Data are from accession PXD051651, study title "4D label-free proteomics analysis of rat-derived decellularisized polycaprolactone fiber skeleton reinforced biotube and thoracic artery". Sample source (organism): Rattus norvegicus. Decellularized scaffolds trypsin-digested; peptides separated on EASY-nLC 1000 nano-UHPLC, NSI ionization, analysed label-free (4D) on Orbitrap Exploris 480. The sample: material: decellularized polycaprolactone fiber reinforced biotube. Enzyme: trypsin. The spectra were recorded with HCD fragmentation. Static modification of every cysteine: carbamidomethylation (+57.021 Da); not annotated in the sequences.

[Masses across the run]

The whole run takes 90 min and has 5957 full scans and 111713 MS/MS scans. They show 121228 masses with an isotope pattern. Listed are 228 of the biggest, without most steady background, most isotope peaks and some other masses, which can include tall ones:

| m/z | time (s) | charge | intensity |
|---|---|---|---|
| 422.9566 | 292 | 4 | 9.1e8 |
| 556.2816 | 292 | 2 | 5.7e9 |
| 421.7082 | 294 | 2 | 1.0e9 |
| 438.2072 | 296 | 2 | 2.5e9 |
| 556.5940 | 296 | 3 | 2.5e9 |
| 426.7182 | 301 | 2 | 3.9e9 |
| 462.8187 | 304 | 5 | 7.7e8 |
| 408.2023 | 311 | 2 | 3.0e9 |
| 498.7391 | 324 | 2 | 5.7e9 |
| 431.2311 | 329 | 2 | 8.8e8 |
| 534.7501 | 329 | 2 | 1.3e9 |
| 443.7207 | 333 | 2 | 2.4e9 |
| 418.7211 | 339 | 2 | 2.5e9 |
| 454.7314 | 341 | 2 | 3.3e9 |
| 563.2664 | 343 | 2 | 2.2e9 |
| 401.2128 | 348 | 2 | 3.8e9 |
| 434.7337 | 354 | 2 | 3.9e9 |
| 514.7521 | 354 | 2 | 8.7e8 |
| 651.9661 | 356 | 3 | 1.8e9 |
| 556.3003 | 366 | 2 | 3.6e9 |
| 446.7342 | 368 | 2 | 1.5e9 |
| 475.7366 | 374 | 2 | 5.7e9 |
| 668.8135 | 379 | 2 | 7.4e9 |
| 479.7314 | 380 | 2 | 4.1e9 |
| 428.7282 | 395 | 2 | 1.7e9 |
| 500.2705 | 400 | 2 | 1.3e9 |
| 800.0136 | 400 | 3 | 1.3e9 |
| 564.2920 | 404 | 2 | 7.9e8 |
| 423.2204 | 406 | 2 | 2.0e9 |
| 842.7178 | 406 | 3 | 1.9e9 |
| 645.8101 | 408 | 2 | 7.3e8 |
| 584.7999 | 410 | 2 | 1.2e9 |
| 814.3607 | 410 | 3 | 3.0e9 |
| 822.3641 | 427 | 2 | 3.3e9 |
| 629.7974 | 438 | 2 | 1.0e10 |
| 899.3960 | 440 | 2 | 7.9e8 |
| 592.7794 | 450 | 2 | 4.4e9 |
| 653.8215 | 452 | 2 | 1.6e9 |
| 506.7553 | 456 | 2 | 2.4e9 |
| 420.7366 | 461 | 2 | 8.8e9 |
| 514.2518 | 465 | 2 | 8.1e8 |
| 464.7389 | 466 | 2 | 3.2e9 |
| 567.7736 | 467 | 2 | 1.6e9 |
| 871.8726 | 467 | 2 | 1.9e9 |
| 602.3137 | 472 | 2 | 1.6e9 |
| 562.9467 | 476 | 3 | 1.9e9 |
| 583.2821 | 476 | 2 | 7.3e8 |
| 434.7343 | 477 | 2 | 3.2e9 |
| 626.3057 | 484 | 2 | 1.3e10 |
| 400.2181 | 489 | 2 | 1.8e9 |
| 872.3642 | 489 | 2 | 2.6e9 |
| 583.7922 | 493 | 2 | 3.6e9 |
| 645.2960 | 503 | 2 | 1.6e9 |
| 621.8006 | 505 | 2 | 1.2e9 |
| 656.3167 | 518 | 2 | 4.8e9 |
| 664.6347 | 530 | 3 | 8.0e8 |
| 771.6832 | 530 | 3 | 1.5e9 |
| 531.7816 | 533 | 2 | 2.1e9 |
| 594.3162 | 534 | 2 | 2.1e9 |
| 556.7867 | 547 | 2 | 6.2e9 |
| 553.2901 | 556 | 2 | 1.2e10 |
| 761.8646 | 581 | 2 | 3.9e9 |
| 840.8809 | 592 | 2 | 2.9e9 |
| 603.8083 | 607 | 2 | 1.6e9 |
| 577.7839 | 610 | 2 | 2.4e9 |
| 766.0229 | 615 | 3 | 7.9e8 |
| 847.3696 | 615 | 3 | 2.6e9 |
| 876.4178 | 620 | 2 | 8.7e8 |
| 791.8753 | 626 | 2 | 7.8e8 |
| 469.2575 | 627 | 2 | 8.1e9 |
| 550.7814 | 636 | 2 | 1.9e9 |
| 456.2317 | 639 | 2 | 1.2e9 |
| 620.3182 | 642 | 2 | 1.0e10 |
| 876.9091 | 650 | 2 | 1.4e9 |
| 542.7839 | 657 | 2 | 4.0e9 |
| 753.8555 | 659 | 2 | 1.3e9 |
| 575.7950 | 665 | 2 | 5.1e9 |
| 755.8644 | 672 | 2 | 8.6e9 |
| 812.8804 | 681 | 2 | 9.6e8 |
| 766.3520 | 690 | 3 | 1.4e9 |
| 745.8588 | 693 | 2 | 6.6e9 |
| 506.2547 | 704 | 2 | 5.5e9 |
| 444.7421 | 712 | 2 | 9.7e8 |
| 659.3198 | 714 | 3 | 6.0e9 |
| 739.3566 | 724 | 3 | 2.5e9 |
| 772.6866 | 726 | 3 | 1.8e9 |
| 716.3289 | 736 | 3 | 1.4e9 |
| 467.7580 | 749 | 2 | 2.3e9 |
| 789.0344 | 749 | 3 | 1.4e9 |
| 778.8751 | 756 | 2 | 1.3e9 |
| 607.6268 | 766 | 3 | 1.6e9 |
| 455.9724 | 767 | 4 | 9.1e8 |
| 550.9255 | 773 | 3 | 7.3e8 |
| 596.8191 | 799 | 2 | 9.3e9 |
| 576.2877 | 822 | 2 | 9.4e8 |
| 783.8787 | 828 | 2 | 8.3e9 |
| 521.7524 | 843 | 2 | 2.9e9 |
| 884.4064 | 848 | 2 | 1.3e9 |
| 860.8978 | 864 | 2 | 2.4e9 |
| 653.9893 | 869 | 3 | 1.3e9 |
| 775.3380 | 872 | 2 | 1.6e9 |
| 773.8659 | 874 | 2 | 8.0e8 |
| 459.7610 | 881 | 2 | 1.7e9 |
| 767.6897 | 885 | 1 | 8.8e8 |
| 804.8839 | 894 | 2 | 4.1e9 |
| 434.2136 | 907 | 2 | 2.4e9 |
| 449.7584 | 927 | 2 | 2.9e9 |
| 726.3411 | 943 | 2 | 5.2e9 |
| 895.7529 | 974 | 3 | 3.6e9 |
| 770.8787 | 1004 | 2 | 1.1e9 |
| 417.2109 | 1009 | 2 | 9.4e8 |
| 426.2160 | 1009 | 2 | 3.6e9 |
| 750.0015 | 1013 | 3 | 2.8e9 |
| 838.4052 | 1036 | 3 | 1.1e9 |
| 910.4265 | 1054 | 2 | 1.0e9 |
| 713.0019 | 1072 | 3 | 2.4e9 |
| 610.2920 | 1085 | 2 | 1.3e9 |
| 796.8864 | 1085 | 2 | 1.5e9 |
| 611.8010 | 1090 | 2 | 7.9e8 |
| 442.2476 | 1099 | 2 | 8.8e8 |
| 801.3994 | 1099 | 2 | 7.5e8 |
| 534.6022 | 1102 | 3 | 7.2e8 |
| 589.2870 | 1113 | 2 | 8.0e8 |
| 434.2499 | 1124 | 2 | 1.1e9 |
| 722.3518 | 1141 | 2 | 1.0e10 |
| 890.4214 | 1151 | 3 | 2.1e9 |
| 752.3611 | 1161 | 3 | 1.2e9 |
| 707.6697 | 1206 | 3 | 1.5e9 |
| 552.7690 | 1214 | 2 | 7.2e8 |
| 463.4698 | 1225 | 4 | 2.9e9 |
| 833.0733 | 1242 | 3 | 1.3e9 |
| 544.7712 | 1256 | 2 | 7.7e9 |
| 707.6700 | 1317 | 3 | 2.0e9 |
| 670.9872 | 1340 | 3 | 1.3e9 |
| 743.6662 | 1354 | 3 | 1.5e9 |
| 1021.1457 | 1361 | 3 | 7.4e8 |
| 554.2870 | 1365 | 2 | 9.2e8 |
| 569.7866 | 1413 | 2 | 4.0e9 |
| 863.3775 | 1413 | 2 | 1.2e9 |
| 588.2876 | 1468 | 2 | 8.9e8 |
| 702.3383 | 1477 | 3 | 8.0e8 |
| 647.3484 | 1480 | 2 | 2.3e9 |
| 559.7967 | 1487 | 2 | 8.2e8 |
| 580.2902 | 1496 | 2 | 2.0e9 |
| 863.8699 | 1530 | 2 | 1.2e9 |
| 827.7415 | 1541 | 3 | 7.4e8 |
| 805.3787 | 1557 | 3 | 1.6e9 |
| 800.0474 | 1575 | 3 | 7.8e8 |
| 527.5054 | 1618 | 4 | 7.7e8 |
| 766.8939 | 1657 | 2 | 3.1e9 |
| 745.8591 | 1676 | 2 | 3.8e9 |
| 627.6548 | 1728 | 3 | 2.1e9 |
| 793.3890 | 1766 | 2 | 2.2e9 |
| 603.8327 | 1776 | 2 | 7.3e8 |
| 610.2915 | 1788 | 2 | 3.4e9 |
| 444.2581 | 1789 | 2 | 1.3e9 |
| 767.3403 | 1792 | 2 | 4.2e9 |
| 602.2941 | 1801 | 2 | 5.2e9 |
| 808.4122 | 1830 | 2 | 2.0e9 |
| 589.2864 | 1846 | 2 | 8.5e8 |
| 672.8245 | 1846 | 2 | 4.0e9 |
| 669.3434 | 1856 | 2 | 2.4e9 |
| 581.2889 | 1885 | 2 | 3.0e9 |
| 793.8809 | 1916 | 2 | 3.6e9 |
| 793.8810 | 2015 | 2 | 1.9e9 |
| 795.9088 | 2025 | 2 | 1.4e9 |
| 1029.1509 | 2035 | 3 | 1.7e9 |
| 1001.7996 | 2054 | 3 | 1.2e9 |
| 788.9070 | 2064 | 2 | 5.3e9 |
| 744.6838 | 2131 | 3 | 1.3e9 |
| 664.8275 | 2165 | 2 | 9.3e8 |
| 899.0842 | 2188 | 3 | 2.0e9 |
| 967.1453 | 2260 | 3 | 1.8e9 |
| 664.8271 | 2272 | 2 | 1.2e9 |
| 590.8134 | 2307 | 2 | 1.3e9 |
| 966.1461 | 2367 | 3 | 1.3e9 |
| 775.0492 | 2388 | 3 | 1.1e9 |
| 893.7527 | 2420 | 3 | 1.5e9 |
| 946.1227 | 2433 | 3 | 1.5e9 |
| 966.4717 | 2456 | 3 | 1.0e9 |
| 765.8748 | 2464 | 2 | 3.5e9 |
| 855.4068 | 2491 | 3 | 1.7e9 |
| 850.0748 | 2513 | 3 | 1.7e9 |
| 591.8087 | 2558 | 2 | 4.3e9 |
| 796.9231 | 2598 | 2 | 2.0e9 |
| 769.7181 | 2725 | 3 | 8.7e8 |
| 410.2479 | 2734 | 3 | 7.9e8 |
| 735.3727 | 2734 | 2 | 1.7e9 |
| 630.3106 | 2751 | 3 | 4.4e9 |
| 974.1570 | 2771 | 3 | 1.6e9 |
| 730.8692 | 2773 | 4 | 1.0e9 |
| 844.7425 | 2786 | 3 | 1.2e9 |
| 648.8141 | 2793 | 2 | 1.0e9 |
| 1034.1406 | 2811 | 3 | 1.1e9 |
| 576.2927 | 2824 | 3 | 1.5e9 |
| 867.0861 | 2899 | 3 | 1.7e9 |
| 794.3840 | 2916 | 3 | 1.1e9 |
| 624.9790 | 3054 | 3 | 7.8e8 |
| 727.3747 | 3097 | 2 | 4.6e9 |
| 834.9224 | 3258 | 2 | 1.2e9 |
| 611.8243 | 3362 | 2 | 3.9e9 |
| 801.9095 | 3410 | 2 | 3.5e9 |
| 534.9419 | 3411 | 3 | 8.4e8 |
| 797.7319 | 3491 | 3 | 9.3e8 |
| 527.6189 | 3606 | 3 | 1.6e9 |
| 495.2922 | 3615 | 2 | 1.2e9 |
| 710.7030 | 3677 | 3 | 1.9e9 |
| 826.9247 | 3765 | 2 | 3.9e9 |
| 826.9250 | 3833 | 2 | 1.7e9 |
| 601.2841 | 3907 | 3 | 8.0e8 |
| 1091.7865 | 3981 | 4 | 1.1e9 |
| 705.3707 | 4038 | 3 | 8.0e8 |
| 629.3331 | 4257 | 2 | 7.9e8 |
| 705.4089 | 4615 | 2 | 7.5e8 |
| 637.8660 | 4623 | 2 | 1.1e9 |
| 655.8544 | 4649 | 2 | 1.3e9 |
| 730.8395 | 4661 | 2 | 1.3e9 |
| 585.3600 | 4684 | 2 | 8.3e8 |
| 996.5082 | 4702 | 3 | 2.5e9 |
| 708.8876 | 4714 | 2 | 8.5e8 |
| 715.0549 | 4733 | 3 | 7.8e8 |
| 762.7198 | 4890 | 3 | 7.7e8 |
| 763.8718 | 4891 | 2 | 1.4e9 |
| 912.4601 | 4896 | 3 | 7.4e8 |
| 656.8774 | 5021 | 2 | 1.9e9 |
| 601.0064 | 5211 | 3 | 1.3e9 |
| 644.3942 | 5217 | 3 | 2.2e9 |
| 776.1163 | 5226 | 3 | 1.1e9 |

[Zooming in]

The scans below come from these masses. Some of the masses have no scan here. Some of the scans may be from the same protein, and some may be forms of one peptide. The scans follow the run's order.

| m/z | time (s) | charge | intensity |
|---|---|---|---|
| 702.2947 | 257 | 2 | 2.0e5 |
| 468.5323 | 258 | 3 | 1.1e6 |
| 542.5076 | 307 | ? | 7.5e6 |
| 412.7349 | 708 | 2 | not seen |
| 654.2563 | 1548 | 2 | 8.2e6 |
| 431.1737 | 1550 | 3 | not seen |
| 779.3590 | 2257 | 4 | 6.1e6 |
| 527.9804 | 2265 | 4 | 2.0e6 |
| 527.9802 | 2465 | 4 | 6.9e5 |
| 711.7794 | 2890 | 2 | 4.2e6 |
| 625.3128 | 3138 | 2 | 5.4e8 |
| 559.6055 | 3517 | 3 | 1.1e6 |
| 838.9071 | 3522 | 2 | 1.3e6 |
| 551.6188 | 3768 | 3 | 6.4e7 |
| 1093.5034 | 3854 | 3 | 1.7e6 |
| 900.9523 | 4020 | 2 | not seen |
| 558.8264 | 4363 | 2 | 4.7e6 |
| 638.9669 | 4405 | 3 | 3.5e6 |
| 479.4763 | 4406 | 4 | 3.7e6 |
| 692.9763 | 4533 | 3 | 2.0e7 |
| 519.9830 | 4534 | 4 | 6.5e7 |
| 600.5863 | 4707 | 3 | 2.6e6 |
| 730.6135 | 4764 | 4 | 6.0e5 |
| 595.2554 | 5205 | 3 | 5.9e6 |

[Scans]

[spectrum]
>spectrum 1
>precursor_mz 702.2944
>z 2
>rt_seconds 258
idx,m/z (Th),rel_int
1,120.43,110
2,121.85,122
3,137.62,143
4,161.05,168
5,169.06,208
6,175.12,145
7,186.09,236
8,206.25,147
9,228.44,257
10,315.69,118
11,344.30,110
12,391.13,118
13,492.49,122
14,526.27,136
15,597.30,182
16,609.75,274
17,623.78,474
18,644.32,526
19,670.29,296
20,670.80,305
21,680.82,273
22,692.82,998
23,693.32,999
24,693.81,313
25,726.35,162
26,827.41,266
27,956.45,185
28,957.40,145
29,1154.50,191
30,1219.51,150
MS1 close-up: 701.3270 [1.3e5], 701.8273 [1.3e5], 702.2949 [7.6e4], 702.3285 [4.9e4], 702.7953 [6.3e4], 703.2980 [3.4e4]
Fragment ions:
526.27,y4
597.30,y5 +A
726.35,y6 +E
827.41,y7 +T
956.45,y8 +E
609.75,y10++ +DM[+15.9949]
186.09,b2 +GQ
1154.50,y10-CH4SO
169.06,b2-NH3
670.29,p-CH4SO++
391.13,internal-QDM[+15.9949]
Candidate: GQDM[+15.9949]ETEAHQNK 0.95

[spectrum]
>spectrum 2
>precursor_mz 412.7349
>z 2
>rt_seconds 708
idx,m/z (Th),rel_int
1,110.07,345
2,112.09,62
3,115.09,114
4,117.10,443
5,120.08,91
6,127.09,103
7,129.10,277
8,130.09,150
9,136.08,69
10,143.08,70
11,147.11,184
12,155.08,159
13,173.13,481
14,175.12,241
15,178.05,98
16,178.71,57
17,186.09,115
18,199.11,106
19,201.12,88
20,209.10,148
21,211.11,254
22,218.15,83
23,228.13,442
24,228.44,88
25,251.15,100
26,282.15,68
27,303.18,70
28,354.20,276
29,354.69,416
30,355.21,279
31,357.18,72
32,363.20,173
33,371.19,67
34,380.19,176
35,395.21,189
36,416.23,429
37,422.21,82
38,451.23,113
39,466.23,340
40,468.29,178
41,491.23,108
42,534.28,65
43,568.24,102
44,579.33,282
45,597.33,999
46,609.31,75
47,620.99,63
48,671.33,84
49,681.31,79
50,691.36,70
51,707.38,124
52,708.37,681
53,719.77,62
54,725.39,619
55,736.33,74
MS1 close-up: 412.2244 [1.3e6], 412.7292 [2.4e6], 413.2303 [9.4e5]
Fragment ions:
147.11,y1 +K
218.15,y2 +A
355.21,y3 +H
468.29,y4 +L
597.33,y5 +E
725.39,y6 +Q
363.20,y6++
228.13,b2 +VQ
357.18,b3 +E
129.10,y1-H2O
130.09,y1-NH3
201.12,y2-NH3
579.33,y5-H2O
707.38,y6-H2O
708.37,y6-NH3
354.20,y6-H2O++
354.69,y6-NH3++
211.11,b2-NH3
209.10,internal-HA
251.15,internal-LH
371.19,internal-QEL
380.19,internal-ELH
451.23,internal-ELHA
110.07,Imm-H
Candidate: VQELHAK 0.99

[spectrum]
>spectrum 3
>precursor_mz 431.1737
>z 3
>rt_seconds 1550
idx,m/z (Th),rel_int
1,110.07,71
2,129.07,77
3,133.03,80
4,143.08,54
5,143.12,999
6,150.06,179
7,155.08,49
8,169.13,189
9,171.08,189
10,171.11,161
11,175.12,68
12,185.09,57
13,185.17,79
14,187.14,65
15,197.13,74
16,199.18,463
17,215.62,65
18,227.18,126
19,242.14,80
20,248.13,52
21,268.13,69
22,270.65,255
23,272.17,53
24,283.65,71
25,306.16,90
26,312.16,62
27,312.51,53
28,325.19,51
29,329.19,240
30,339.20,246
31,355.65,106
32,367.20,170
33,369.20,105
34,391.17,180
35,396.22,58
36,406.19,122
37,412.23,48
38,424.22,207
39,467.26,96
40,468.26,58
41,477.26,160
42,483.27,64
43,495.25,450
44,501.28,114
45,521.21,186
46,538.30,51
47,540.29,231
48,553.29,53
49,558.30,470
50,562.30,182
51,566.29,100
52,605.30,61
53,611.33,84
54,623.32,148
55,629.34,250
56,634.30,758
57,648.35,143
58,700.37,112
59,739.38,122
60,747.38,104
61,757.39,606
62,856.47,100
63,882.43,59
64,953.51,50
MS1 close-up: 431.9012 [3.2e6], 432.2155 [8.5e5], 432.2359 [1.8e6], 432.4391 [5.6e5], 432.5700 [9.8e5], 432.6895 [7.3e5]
Fragment ions:
150.06,y1 +M
185.09,b2 +PS
355.65,b6++
391.17,b7++ +A
521.21,b9++ +ME
110.07,Imm-H
Candidate: PSQMEHAMETM 0.70

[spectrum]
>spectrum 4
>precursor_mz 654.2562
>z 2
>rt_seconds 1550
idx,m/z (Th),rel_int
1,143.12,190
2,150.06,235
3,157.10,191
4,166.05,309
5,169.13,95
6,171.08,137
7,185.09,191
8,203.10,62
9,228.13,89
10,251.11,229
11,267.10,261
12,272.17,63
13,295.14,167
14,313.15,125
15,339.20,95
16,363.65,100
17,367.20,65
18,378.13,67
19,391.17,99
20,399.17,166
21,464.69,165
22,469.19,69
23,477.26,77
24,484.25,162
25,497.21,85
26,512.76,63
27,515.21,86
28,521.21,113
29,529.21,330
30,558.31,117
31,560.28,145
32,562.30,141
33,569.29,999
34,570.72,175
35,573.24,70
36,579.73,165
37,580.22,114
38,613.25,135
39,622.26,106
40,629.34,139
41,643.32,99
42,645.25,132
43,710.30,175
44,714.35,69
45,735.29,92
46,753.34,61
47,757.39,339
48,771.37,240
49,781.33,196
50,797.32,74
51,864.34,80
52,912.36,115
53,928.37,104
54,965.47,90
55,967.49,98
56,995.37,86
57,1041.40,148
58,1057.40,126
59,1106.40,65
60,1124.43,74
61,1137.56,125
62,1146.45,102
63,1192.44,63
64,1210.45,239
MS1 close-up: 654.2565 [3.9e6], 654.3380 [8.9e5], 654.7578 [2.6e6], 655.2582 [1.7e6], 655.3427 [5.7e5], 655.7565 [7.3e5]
Fragment ions:
150.06,y1 +M
251.11,y2 +T
735.29,y6
995.37,y8 +ME
1210.45,y10 +SQ
185.09,b2 +PS
313.15,b3 +Q
573.24,b5 +ME
710.30,b6 +H
781.33,b7 +A
391.17,b7++
928.37,b8 +M[+15.9949]
464.69,b8++
1057.40,b9 +E
529.21,b9++
579.73,b10++ +T
580.22,y5-H2O
1106.40,y9-NH3
1146.45,y10-CH4SO
1192.44,y10-H2O
295.14,b3-H2O
570.72,b10-H2O++
157.10,a2
753.34,a7
622.26,p-CH4SO++
645.25,p-H2O++
378.13,internal-M[+15.9949]ET
469.19,internal-MEHA
Candidate: PSQMEHAM[+15.9949]ETM 0.70 or PSQMEHAMETM[+15.9949] 0.30

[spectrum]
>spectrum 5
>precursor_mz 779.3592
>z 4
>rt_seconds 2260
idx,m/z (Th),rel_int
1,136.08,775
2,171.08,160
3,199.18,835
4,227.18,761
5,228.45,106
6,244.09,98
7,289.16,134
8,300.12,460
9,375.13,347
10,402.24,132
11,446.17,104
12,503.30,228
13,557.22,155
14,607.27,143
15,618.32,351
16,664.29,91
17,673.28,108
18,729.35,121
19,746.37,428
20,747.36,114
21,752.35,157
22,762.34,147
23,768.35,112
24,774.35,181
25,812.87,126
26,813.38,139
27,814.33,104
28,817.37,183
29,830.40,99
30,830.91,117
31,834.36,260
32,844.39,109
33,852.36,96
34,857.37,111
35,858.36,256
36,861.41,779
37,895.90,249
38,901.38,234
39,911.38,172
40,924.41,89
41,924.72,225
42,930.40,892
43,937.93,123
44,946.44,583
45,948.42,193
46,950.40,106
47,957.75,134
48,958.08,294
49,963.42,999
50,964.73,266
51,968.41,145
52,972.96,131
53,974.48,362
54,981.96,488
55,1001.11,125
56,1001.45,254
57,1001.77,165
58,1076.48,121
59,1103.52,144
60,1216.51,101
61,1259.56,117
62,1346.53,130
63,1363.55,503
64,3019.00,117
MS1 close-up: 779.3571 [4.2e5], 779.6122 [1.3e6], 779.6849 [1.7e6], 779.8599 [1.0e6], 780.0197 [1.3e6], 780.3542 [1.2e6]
Fragment ions:
817.37,y7
948.42,y8 +M
1076.48,y9 +Q
607.27,y10++ +H
664.29,y11++ +N
812.87,y14++ +PSI
901.38,y23+++
930.40,y24+++ +S
963.42,y25+++ +V
1001.11,y26+++ +L
227.18,b2 +LL
199.18,a2
1001.45,y26+++ isotope
Candidate: LLVSMCQGNRDESPSINHQMAQEDAQR 0.90

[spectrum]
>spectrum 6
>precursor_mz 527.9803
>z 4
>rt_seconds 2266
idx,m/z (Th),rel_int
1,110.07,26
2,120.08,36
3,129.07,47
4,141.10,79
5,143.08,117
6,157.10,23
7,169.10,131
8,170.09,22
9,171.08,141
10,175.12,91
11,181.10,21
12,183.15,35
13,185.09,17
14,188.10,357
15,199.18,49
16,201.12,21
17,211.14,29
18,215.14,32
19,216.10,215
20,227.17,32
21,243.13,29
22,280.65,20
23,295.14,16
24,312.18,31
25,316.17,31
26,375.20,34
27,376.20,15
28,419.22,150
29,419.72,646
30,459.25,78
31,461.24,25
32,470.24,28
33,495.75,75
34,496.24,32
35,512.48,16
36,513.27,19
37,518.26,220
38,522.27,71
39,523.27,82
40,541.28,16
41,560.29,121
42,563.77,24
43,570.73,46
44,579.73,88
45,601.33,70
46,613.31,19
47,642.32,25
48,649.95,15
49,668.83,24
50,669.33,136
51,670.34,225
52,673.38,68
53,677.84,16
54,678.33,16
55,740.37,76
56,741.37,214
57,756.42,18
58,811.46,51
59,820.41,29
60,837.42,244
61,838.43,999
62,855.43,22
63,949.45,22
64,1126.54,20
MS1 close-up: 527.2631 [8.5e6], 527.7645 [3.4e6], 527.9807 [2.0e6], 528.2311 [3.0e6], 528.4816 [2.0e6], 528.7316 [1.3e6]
Fragment ions:
175.12,y1 +R
312.18,y2 +H
459.25,y3 +F
560.29,y4 +T
280.65,y4++
673.38,y5 +L
820.41,y6 +M[+15.9949]
185.09,b2 +PS
579.73,b10++
756.42,y6-CH4SO
295.14,b3-H2O
570.73,b10-H2O++
157.10,a2
110.07,Imm-H
120.08,Imm-F
Candidate: PSQMEHAM[+15.9949]ETMM[+15.9949]LTFHR 0.40 or PSQM[+15.9949]EHAMETMM[+15.9949]LTFHR 0.35

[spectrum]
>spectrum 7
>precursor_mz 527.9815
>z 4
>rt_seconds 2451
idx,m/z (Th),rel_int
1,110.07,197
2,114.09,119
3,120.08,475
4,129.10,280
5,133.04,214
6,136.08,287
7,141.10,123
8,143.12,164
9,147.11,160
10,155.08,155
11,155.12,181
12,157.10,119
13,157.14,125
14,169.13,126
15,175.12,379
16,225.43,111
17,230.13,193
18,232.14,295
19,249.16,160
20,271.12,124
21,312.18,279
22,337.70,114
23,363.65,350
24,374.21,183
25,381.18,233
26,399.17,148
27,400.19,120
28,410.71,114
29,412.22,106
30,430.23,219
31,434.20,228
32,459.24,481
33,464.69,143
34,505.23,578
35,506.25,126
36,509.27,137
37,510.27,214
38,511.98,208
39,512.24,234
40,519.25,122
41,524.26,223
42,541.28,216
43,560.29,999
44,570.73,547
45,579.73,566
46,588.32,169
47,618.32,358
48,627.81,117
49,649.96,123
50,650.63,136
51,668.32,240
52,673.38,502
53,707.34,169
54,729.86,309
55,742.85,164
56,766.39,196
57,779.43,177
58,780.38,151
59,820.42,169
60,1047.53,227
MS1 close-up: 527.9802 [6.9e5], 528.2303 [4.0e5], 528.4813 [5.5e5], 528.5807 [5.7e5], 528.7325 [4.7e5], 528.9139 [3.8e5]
Fragment ions:
175.12,y1 +R
312.18,y2 +H
459.24,y3 +F
230.13,y3++
560.29,y4 +T
673.38,y5 +L
820.42,y6 +M[+15.9949]
410.71,y6++
363.65,b6++
399.17,b7++ +A
464.69,b8++ +M
579.73,b10++ +ET
570.73,b10-H2O++
157.10,a2
511.98,p-CH4SO++++
110.07,Imm-H
120.08,Imm-F
Candidate: PSQM[+15.9949]EHAMETMM[+15.9949]LTFHR 0.90 or PSQMEHAM[+15.9949]ETMM[+15.9949]LTFHR 0.05

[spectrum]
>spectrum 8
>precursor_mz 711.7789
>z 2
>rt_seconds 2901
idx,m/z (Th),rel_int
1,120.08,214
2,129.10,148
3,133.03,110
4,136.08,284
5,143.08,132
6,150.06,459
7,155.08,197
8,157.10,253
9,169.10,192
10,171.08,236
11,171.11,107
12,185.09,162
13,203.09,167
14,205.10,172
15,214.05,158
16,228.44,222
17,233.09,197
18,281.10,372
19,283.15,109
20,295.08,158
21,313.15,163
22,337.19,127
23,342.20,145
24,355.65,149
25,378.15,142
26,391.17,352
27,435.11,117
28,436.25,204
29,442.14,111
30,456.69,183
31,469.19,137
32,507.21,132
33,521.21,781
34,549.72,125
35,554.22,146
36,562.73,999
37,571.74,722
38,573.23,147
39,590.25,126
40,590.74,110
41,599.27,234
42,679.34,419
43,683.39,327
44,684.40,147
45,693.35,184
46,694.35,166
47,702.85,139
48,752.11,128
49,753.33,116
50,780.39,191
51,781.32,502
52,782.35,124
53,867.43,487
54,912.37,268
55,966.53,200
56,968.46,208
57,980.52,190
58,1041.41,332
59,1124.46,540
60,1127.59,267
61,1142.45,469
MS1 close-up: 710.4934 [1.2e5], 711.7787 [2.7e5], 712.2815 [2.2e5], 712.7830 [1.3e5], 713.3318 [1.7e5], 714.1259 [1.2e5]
Fragment ions:
150.06,y1 +M
281.10,y2 +M
185.09,b2 +PS
313.15,b3 +Q
573.23,b5 +ME
355.65,b6++ +H
781.32,b7 +A
391.17,b7++
912.37,b8 +M
456.69,b8++
1041.41,b9 +E
521.21,b9++
1142.45,b10 +T
571.74,b10++
1124.46,b10-H2O
562.73,b10-H2O++
157.10,a2
753.33,a7
203.09,internal-AM
205.10,internal-TM-CO
233.09,internal-TM
469.19,internal-MEHA
Candidate: PSQMEHAMETMM 0.99

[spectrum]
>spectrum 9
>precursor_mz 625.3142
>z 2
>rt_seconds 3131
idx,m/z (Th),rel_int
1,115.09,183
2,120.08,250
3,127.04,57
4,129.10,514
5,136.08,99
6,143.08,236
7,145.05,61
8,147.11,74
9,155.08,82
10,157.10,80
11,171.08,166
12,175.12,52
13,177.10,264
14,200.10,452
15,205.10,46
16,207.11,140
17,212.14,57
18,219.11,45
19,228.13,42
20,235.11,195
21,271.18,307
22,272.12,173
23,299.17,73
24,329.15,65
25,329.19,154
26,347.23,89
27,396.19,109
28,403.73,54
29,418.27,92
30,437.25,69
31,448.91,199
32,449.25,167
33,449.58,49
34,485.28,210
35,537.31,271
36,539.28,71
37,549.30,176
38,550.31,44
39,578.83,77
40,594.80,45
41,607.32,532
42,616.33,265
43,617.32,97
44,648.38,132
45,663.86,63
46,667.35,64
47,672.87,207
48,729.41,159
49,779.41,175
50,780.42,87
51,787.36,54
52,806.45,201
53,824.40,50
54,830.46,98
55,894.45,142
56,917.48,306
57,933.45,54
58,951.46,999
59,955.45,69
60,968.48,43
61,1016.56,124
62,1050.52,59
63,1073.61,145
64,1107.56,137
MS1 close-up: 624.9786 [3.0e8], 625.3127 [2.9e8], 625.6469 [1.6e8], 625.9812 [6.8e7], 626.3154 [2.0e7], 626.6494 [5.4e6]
Fragment ions:
147.11,y1 +K
347.23,y3 +TV
418.27,y4 +A
549.30,y5 +M
648.38,y6 +V
779.41,y7 +M
894.45,y8 +D
951.46,y9 +G
1050.52,y10 +V
1107.56,y11 +G
143.08,b2 +AA
200.10,b3 +G
299.17,b4 +V
129.10,y1-H2O
933.45,y9-H2O
115.09,a2
271.18,a4
228.13,internal-AGV
272.12,internal-VGD
329.15,internal-GVGD
Candidate: AAGVGDMVMATVK 0.99

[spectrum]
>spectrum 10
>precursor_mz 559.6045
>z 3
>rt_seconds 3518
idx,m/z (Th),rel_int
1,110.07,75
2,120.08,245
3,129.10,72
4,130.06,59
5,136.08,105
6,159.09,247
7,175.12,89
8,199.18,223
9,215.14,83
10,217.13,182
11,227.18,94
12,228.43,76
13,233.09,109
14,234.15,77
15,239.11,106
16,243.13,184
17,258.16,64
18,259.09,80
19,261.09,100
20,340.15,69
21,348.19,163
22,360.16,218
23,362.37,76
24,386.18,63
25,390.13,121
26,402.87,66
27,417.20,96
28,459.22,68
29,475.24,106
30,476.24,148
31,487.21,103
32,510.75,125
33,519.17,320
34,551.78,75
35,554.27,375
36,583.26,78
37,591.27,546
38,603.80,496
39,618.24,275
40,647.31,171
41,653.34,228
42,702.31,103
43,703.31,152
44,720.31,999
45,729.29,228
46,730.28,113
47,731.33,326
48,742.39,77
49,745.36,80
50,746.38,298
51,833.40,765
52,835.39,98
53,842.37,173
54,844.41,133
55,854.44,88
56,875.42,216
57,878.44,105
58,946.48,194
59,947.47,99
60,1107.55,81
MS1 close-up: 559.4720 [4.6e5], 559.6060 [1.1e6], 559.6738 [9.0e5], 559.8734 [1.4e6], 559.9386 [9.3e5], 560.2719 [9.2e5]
Fragment ions:
234.15,y2 +SK
348.19,y3 +N
476.24,y4 +Q
591.27,y5 +D
720.31,y6 +E
833.40,y7 +L
417.20,y7++
946.48,y8 +L
261.09,b2 +ME
390.13,b3 +E
519.17,b4 +E
618.24,b5 +V
731.33,b6 +L
844.41,b7 +L
129.10,y1-H2O
459.22,y4-NH3
702.31,y6-H2O
233.09,a2
199.18,internal-LL-CO
215.14,internal-LE-CO
227.18,internal-LL
243.13,internal-LE
259.09,internal-EE
Candidate: MEEEVLLLEDQNSK 0.99

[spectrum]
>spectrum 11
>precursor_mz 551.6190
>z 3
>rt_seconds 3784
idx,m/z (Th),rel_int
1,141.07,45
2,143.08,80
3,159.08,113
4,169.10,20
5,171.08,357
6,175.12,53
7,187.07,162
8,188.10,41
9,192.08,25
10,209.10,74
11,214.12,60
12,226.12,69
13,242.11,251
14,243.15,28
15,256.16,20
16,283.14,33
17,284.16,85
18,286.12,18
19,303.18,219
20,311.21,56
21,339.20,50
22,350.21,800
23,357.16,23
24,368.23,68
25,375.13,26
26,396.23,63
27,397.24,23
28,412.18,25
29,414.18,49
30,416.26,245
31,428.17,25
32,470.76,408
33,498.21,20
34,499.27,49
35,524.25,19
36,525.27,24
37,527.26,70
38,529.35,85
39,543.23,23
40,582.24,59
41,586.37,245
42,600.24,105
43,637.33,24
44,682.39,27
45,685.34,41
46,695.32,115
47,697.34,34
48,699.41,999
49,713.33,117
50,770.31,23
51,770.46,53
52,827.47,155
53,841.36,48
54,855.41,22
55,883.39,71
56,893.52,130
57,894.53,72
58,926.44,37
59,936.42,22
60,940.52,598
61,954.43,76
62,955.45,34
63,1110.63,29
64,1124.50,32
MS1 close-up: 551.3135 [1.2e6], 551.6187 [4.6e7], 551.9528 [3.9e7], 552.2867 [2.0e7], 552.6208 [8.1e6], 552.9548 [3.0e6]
Fragment ions: -
Candidate: unidentified

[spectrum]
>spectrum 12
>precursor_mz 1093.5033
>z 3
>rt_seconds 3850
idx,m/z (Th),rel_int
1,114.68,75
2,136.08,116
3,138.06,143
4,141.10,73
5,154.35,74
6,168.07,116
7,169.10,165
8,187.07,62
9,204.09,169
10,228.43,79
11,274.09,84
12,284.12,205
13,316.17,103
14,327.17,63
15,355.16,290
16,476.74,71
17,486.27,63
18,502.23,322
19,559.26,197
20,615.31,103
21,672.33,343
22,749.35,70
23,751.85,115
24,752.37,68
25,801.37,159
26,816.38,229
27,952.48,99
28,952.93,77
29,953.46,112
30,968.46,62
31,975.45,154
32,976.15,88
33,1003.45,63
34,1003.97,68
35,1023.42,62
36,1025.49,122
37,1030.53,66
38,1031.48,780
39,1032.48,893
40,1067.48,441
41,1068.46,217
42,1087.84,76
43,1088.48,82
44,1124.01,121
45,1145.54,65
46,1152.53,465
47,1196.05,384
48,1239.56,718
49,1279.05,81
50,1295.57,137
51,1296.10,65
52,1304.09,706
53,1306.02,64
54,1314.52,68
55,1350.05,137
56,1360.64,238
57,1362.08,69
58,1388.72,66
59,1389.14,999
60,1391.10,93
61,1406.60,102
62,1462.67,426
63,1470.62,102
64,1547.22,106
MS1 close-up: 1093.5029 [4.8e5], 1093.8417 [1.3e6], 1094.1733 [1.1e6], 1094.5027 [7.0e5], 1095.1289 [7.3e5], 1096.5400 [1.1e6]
Fragment ions:
749.35,y7
751.85,y13++
816.38,y14++ +E
952.93,y17++ +ASD
1003.45,y18++ +T
1067.48,y20++ +AG
1124.01,y21++ +I
1152.53,y22++ +G
1196.05,y23++ +S
1239.56,y24++ +S
1304.09,y25++ +E
1360.64,y26++ +L
1389.14,y27++ +G
1462.67,y28++ +F
1031.48,y30+++ +PA
187.07,b2 +AD
284.12,b3 +P
355.16,b4 +A
502.23,b5 +F
559.26,b6 +G
672.33,b7 +L
801.37,b8 +E
975.45,b10 +SS
1032.48,b11 +G
1145.54,b12 +I
1295.57,y25-NH3++
327.17,a4
1087.84,p-NH3+++
141.10,internal-PA-CO
169.10,internal-PA
316.17,internal-PAF
486.27,internal-PAFGL
615.31,internal-PAFGLE
Candidate: ADPAFGLESSGIAGTASDEPERIEESGTEEAR 0.99

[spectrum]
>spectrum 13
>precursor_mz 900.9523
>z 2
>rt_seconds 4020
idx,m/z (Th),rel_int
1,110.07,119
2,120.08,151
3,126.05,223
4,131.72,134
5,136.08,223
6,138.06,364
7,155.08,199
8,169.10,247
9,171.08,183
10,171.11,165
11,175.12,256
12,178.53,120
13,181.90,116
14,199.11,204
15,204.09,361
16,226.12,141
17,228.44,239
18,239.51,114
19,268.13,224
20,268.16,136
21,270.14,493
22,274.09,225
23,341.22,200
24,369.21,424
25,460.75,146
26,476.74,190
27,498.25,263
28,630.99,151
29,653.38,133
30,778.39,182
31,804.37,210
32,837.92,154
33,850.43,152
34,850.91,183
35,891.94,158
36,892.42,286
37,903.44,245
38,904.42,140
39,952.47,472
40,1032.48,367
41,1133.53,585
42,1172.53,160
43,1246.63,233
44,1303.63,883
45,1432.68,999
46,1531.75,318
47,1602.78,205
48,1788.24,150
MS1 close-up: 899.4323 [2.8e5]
Fragment ions:
175.12,y1 +R
804.37,y6
903.44,y7 +V
1032.48,y8 +E
1133.53,y9 +T
1246.63,y10 +L
1303.63,y11 +G
1432.68,y12 +E
1531.75,y13 +V
1602.78,y14 +A
850.43,y15++ +P
199.11,b2 +TP
270.14,b3 +A
369.21,b4 +V
498.25,b5 +E
171.11,a2
341.22,a4
891.94,p-H2O++
169.10,internal-PA
268.16,internal-PAV
Candidate: TPAVEGLTEVEEEELR 0.90

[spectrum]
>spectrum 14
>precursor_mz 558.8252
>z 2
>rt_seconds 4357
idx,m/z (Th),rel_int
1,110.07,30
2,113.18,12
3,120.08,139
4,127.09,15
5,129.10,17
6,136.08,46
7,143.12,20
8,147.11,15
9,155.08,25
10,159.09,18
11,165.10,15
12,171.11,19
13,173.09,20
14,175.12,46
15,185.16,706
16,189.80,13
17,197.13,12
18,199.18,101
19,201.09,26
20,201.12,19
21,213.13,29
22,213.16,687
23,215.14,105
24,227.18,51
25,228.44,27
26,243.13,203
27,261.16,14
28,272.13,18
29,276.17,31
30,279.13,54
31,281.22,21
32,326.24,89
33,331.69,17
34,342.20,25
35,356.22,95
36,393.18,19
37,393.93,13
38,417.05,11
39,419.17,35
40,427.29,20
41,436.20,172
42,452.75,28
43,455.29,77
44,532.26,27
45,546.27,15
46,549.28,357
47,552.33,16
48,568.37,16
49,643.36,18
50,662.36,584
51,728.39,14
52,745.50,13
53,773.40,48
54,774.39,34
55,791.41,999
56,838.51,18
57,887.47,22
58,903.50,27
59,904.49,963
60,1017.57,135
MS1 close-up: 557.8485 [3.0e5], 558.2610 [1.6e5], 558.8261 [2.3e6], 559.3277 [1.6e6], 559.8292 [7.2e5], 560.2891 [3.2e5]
Fragment ions:
175.12,y1 +R
276.17,y2 +T
436.20,y3 +C
549.28,y4 +L
662.36,y5 +I
331.69,y5++
791.41,y6 +E
904.49,y7 +I
452.75,y7++
1017.57,y8 +L
213.16,b2 +VL
326.24,b3 +I
455.29,b4 +E
568.37,b5 +I
419.17,y3-NH3
773.40,y6-H2O
887.47,y7-NH3
185.16,a2
427.29,a4
199.18,internal-LI-CO
215.14,internal-IE-CO
227.18,internal-LI
243.13,internal-IE
356.22,internal-LIE
Candidate: VLIEILCTR 0.99

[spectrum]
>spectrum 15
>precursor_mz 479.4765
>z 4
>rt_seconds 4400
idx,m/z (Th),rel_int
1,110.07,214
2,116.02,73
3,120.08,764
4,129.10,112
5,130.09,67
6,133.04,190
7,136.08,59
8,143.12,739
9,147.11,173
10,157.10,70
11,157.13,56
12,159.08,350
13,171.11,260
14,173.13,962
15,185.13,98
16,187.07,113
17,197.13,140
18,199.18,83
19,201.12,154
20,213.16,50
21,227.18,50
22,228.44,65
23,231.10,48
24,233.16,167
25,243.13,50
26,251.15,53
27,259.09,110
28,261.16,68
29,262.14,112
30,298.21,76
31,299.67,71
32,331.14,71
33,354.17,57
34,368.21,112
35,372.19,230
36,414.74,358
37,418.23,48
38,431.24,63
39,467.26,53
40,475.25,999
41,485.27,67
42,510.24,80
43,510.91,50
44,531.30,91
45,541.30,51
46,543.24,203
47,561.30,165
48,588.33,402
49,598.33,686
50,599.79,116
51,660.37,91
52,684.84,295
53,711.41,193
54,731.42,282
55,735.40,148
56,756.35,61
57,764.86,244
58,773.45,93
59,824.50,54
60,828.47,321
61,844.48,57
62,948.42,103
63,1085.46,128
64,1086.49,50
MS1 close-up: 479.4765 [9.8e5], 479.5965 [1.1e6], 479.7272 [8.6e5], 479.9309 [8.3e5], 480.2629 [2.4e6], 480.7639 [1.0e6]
Fragment ions:
147.11,y1 +K
431.24,y3 +FH
948.42,y7
543.24,y8++ +H
599.79,y9++ +I
684.84,y11++ +GL
764.86,y12++ +C
510.24,y12+++
201.12,b2 +TV
129.10,y1-H2O
130.09,y1-NH3
756.35,y12-NH3++
173.13,a2
331.14,internal-CGL
110.07,Imm-H
120.08,Imm-F
133.04,Imm-C(cam)
Candidate: TVDACGLIHCIEDFHK 0.99

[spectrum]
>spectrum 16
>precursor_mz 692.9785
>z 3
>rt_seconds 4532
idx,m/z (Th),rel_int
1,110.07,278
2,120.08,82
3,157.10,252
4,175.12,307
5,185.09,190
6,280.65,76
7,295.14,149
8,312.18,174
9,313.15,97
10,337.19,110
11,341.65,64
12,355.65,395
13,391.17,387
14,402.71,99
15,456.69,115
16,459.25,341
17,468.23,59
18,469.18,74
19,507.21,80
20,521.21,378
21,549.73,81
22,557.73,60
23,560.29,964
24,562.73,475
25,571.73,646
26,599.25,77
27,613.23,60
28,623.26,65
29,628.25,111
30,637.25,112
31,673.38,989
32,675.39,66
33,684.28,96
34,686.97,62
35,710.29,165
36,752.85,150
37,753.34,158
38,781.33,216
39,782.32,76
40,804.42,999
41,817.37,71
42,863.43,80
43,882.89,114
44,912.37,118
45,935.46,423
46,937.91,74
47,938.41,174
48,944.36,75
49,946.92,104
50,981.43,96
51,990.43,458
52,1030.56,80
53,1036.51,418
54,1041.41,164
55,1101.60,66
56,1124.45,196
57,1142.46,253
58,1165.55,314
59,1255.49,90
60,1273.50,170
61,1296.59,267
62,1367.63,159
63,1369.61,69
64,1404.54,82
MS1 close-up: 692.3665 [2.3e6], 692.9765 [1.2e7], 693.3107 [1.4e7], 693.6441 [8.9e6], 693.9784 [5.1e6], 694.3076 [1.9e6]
Compared with scan 7, the neutral mass is about 31.98 Da lighter. Recurring here: scan 7's y1, y2, y3, y4 and y5.
Fragment ions:
175.12,y1 +R
312.18,y2 +H
459.25,y3 +F
560.29,y4 +T
280.65,y4++
673.38,y5 +L
337.19,y5++
804.42,y6 +M
402.71,y6++
935.46,y7 +M
468.23,y7++
1036.51,y8 +T
1165.55,y9 +E
1296.59,y10 +M
1367.63,y11 +A
752.85,y12++ +H
817.37,y13++ +E
882.89,y14++ +M
946.92,y15++ +Q
990.43,y16++ +S
185.09,b2 +PS
313.15,b3 +Q
710.29,b6 +MEH
355.65,b6++
781.33,b7 +A
391.17,b7++
912.37,b8 +M
456.69,b8++
1041.41,b9 +E
521.21,b9++
1142.46,b10 +T
571.73,b10++
1273.50,b11 +M
637.25,b11++
1404.54,b12 +M
937.91,y15-H2O++
938.41,y15-NH3++
981.43,y16-H2O++
295.14,b3-H2O
1124.45,b10-H2O
562.73,b10-H2O++
1255.49,b11-H2O
628.25,b11-H2O++
157.10,a2
686.97,p-H2O+++
110.07,Imm-H
120.08,Imm-F
753.34,y12++ isotope
Candidate: PSQMEHAMETMMLTFHR 0.99

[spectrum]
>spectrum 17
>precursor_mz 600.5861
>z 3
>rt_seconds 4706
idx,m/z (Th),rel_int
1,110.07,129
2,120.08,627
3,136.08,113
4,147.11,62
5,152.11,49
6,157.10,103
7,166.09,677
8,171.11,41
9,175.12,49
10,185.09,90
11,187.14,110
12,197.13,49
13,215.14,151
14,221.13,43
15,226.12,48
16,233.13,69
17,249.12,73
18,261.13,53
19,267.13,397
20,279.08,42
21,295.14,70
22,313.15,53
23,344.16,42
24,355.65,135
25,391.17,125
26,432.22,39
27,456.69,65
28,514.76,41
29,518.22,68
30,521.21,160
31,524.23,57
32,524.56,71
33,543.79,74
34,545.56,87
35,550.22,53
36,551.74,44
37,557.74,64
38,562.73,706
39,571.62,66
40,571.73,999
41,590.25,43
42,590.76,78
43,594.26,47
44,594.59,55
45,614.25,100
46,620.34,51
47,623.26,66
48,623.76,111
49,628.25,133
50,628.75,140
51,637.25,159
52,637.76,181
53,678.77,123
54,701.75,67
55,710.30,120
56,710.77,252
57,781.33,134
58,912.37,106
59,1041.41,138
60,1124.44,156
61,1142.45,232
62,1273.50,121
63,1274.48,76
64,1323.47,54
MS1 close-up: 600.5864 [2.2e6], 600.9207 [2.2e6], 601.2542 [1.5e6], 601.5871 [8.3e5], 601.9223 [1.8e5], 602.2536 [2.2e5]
Relative to scan 16, the neutral mass is about 277.18 Da lighter. Shared peaks include that scan's b8, b8++, b9, b9++, b10, b10++, b11 and b11++. Shifted by that mass, divided by the ion's charge: scan 16's y13++ to 678.77 (y11++ here).
Fragment ions:
166.09,y1 +F
267.13,y2 +T
678.77,y11++
185.09,b2 +PS
313.15,b3 +Q
710.30,b6 +MEH
355.65,b6++
781.33,b7 +A
391.17,b7++
912.37,b8 +M
456.69,b8++
1041.41,b9 +E
521.21,b9++
1142.45,b10 +T
571.73,b10++
1273.50,b11 +M
637.25,b11++
710.77,b12++ +M[+15.9949]
249.12,y2-H2O
295.14,b3-H2O
1124.44,b10-H2O
562.73,b10-H2O++
628.25,b11-H2O++
628.75,b11-NH3++
701.75,b12-H2O++
157.10,a2
594.59,p-H2O+++
187.14,internal-LT-CO
197.13,internal-LT-H2O
215.14,internal-LT
233.13,internal-M[+15.9949]L-CO
261.13,internal-M[+15.9949]L
279.08,internal-MM[+15.9949]
110.07,Imm-H
120.08,Imm-F
Candidate: PSQMEHAMETMM[+15.9949]LTF 0.95 or PSQMEHAMETM[+15.9949]MLTF 0.05

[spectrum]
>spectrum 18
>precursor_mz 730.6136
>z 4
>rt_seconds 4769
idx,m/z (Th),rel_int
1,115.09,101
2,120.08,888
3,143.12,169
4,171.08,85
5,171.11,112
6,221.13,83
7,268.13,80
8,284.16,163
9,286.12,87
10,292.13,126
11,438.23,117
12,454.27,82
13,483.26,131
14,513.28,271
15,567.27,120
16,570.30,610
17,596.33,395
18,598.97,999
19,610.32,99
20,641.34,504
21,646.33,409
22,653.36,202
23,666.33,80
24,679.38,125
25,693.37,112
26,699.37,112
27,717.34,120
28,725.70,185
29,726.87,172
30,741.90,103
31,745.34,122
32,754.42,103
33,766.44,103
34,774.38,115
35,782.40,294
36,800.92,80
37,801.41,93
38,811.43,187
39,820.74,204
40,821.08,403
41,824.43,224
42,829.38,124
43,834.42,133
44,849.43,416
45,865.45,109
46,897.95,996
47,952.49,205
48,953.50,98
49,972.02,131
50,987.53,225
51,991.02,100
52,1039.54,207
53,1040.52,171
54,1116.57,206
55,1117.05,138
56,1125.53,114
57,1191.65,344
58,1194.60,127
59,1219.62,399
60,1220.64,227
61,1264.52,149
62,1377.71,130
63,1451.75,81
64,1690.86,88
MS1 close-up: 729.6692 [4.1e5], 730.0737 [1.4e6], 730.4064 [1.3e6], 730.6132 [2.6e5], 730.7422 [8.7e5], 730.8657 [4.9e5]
Fragment ions:
800.92,y13++
849.43,y14++ +P
897.95,y15++ +P
598.97,y15+++
991.02,y17++ +SV
1039.54,y18++ +P
693.37,y18+++
725.70,y19+++ +P
1116.57,y20++ +G
820.74,y22+++ +PM
292.13,b3 +SGF
745.34,b8
1125.53,b12
610.32,y5-NH3
717.34,a8
284.16,internal-PSV
286.12,internal-PMG
120.08,Imm-F
821.08,y22+++ isotope
Candidate: SGFPAPMGPPSVPPSFRPEDELEHLTK 0.90

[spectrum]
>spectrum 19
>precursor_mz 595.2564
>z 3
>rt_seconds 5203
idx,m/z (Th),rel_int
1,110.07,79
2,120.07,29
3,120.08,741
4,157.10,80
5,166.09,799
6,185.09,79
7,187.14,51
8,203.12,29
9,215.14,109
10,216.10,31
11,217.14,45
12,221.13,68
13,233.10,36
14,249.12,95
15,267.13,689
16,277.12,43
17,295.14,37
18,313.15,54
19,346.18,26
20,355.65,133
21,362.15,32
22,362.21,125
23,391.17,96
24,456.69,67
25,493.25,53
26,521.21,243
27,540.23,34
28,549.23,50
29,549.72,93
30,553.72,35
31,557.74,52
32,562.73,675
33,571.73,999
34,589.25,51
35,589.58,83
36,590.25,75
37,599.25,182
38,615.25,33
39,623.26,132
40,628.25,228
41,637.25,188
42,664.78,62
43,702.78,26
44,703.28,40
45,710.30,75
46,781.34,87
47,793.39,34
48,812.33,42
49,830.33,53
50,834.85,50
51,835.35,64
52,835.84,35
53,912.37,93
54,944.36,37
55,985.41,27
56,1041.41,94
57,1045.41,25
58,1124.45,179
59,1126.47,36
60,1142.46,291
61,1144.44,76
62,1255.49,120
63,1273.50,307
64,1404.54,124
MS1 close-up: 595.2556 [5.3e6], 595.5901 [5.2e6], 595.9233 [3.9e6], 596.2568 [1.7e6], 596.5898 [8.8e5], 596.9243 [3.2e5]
Against scan 17, the neutral mass is about 15.99 Da lighter. Shared peaks include scan 17's b9, b9++, b10, b10++, b11, b11++, y1 and y2. Shifted by that mass, divided by the ion's charge: that scan's b12++ to 702.78.
Fragment ions:
166.09,y1 +F
267.13,y2 +T
185.09,b2 +PS
313.15,b3 +Q
710.30,b6 +MEH
355.65,b6++
781.34,b7 +A
391.17,b7++
912.37,b8 +M
456.69,b8++
1041.41,b9 +E
521.21,b9++
1142.46,b10 +T
571.73,b10++
1273.50,b11 +M
637.25,b11++
1404.54,b12 +M
702.78,b12++
249.12,y2-H2O
362.21,y3-H2O
493.25,y4-H2O
985.41,y8-H2O
834.85,y14-H2O++
295.14,b3-H2O
1124.45,b10-H2O
562.73,b10-H2O++
1255.49,b11-H2O
628.25,b11-H2O++
157.10,a2
589.25,p-H2O+++
589.58,p-NH3+++
187.14,internal-LT-CO
215.14,internal-LT
216.10,internal-SQ
233.10,internal-TM
346.18,internal-MLT
110.07,Imm-H
120.08,Imm-F
703.28,b12++ isotope
835.35,y14-H2O++ isotope
Candidate: PSQMEHAMETMMLTF 0.99

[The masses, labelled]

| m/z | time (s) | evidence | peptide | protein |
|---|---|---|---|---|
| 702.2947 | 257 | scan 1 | GQDM[+15.9949]ETEAHQNK | Tmed2 |
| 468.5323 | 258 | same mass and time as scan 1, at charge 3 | GQDM[+15.9949]ETEAHQNK | Tmed2 |
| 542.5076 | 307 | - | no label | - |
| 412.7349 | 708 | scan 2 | VQELHAK | Myh10 |
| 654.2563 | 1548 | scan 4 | PSQMEHAM[+15.9949]ETM (site uncertain) | S100a10 |
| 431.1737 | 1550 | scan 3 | PSQMEHAMETM (uncertain) | S100a10, if the peptide is right |
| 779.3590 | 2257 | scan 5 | LLVSMCQGNRDESPSINHQMAQEDAQR | Anxa7 |
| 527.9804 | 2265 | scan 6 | PSQMEHAM[+15.9949]ETMM[+15.9949]LTFHR (only a guess) | S100a10, if the peptide is right |
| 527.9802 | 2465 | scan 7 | PSQM[+15.9949]EHAMETMM[+15.9949]LTFHR (site uncertain) | S100a10 |
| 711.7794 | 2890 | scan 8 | PSQMEHAMETMM | S100a10 |
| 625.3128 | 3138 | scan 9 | AAGVGDMVMATVK | Rpl23 |
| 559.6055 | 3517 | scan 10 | MEEEVLLLEDQNSK | Myh10 |
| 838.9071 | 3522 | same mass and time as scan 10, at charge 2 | MEEEVLLLEDQNSK | Myh10 |
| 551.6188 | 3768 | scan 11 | no label | - |
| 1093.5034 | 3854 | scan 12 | ADPAFGLESSGIAGTASDEPERIEESGTEEAR | Smarcc2 |
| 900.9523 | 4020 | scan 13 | TPAVEGLTEVEEEELR | Tpd52l2 |
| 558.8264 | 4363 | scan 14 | VLIEILCTR | Anxa7 |
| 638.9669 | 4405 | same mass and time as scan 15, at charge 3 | TVDACGLIHCIEDFHK | Lpp |
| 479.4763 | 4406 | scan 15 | TVDACGLIHCIEDFHK | Lpp |
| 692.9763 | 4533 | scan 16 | PSQMEHAMETMMLTFHR | S100a10 |
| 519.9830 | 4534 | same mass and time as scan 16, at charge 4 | PSQMEHAMETMMLTFHR | S100a10 |
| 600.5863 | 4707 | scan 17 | PSQMEHAMETMM[+15.9949]LTF (site uncertain) | S100a10 |
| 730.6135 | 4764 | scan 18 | SGFPAPMGPPSVPPSFRPEDELEHLTK | Lpp |
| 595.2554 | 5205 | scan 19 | PSQMEHAMETMMLTF | S100a10 |

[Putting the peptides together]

- Scans 2 and 10: 2 peptides of Myosin-10 (Myh10, Q9JLT0). These scans cover residues 983-996 and 1261-1267 of its 1976 residues.
- Scans 4, 7, 8, 16, 17 and 19: 4 peptides of Protein S100-A10 (S100a10, P05943). These scans cover residues 2-18 of its 95 residues. Scans 3 and 6 may belong here too.
- Scans 5 and 14: 2 peptides of Annexin (Anxa7, F7F6D1). These scans cover residues 288-296 and 331-357 of its 497 residues.
- Scans 15 and 18: 2 peptides of Lipoma-preferred partner homolog (Lpp, Q5XI07). These scans cover residues 392-418 and 535-550 of its 632 residues.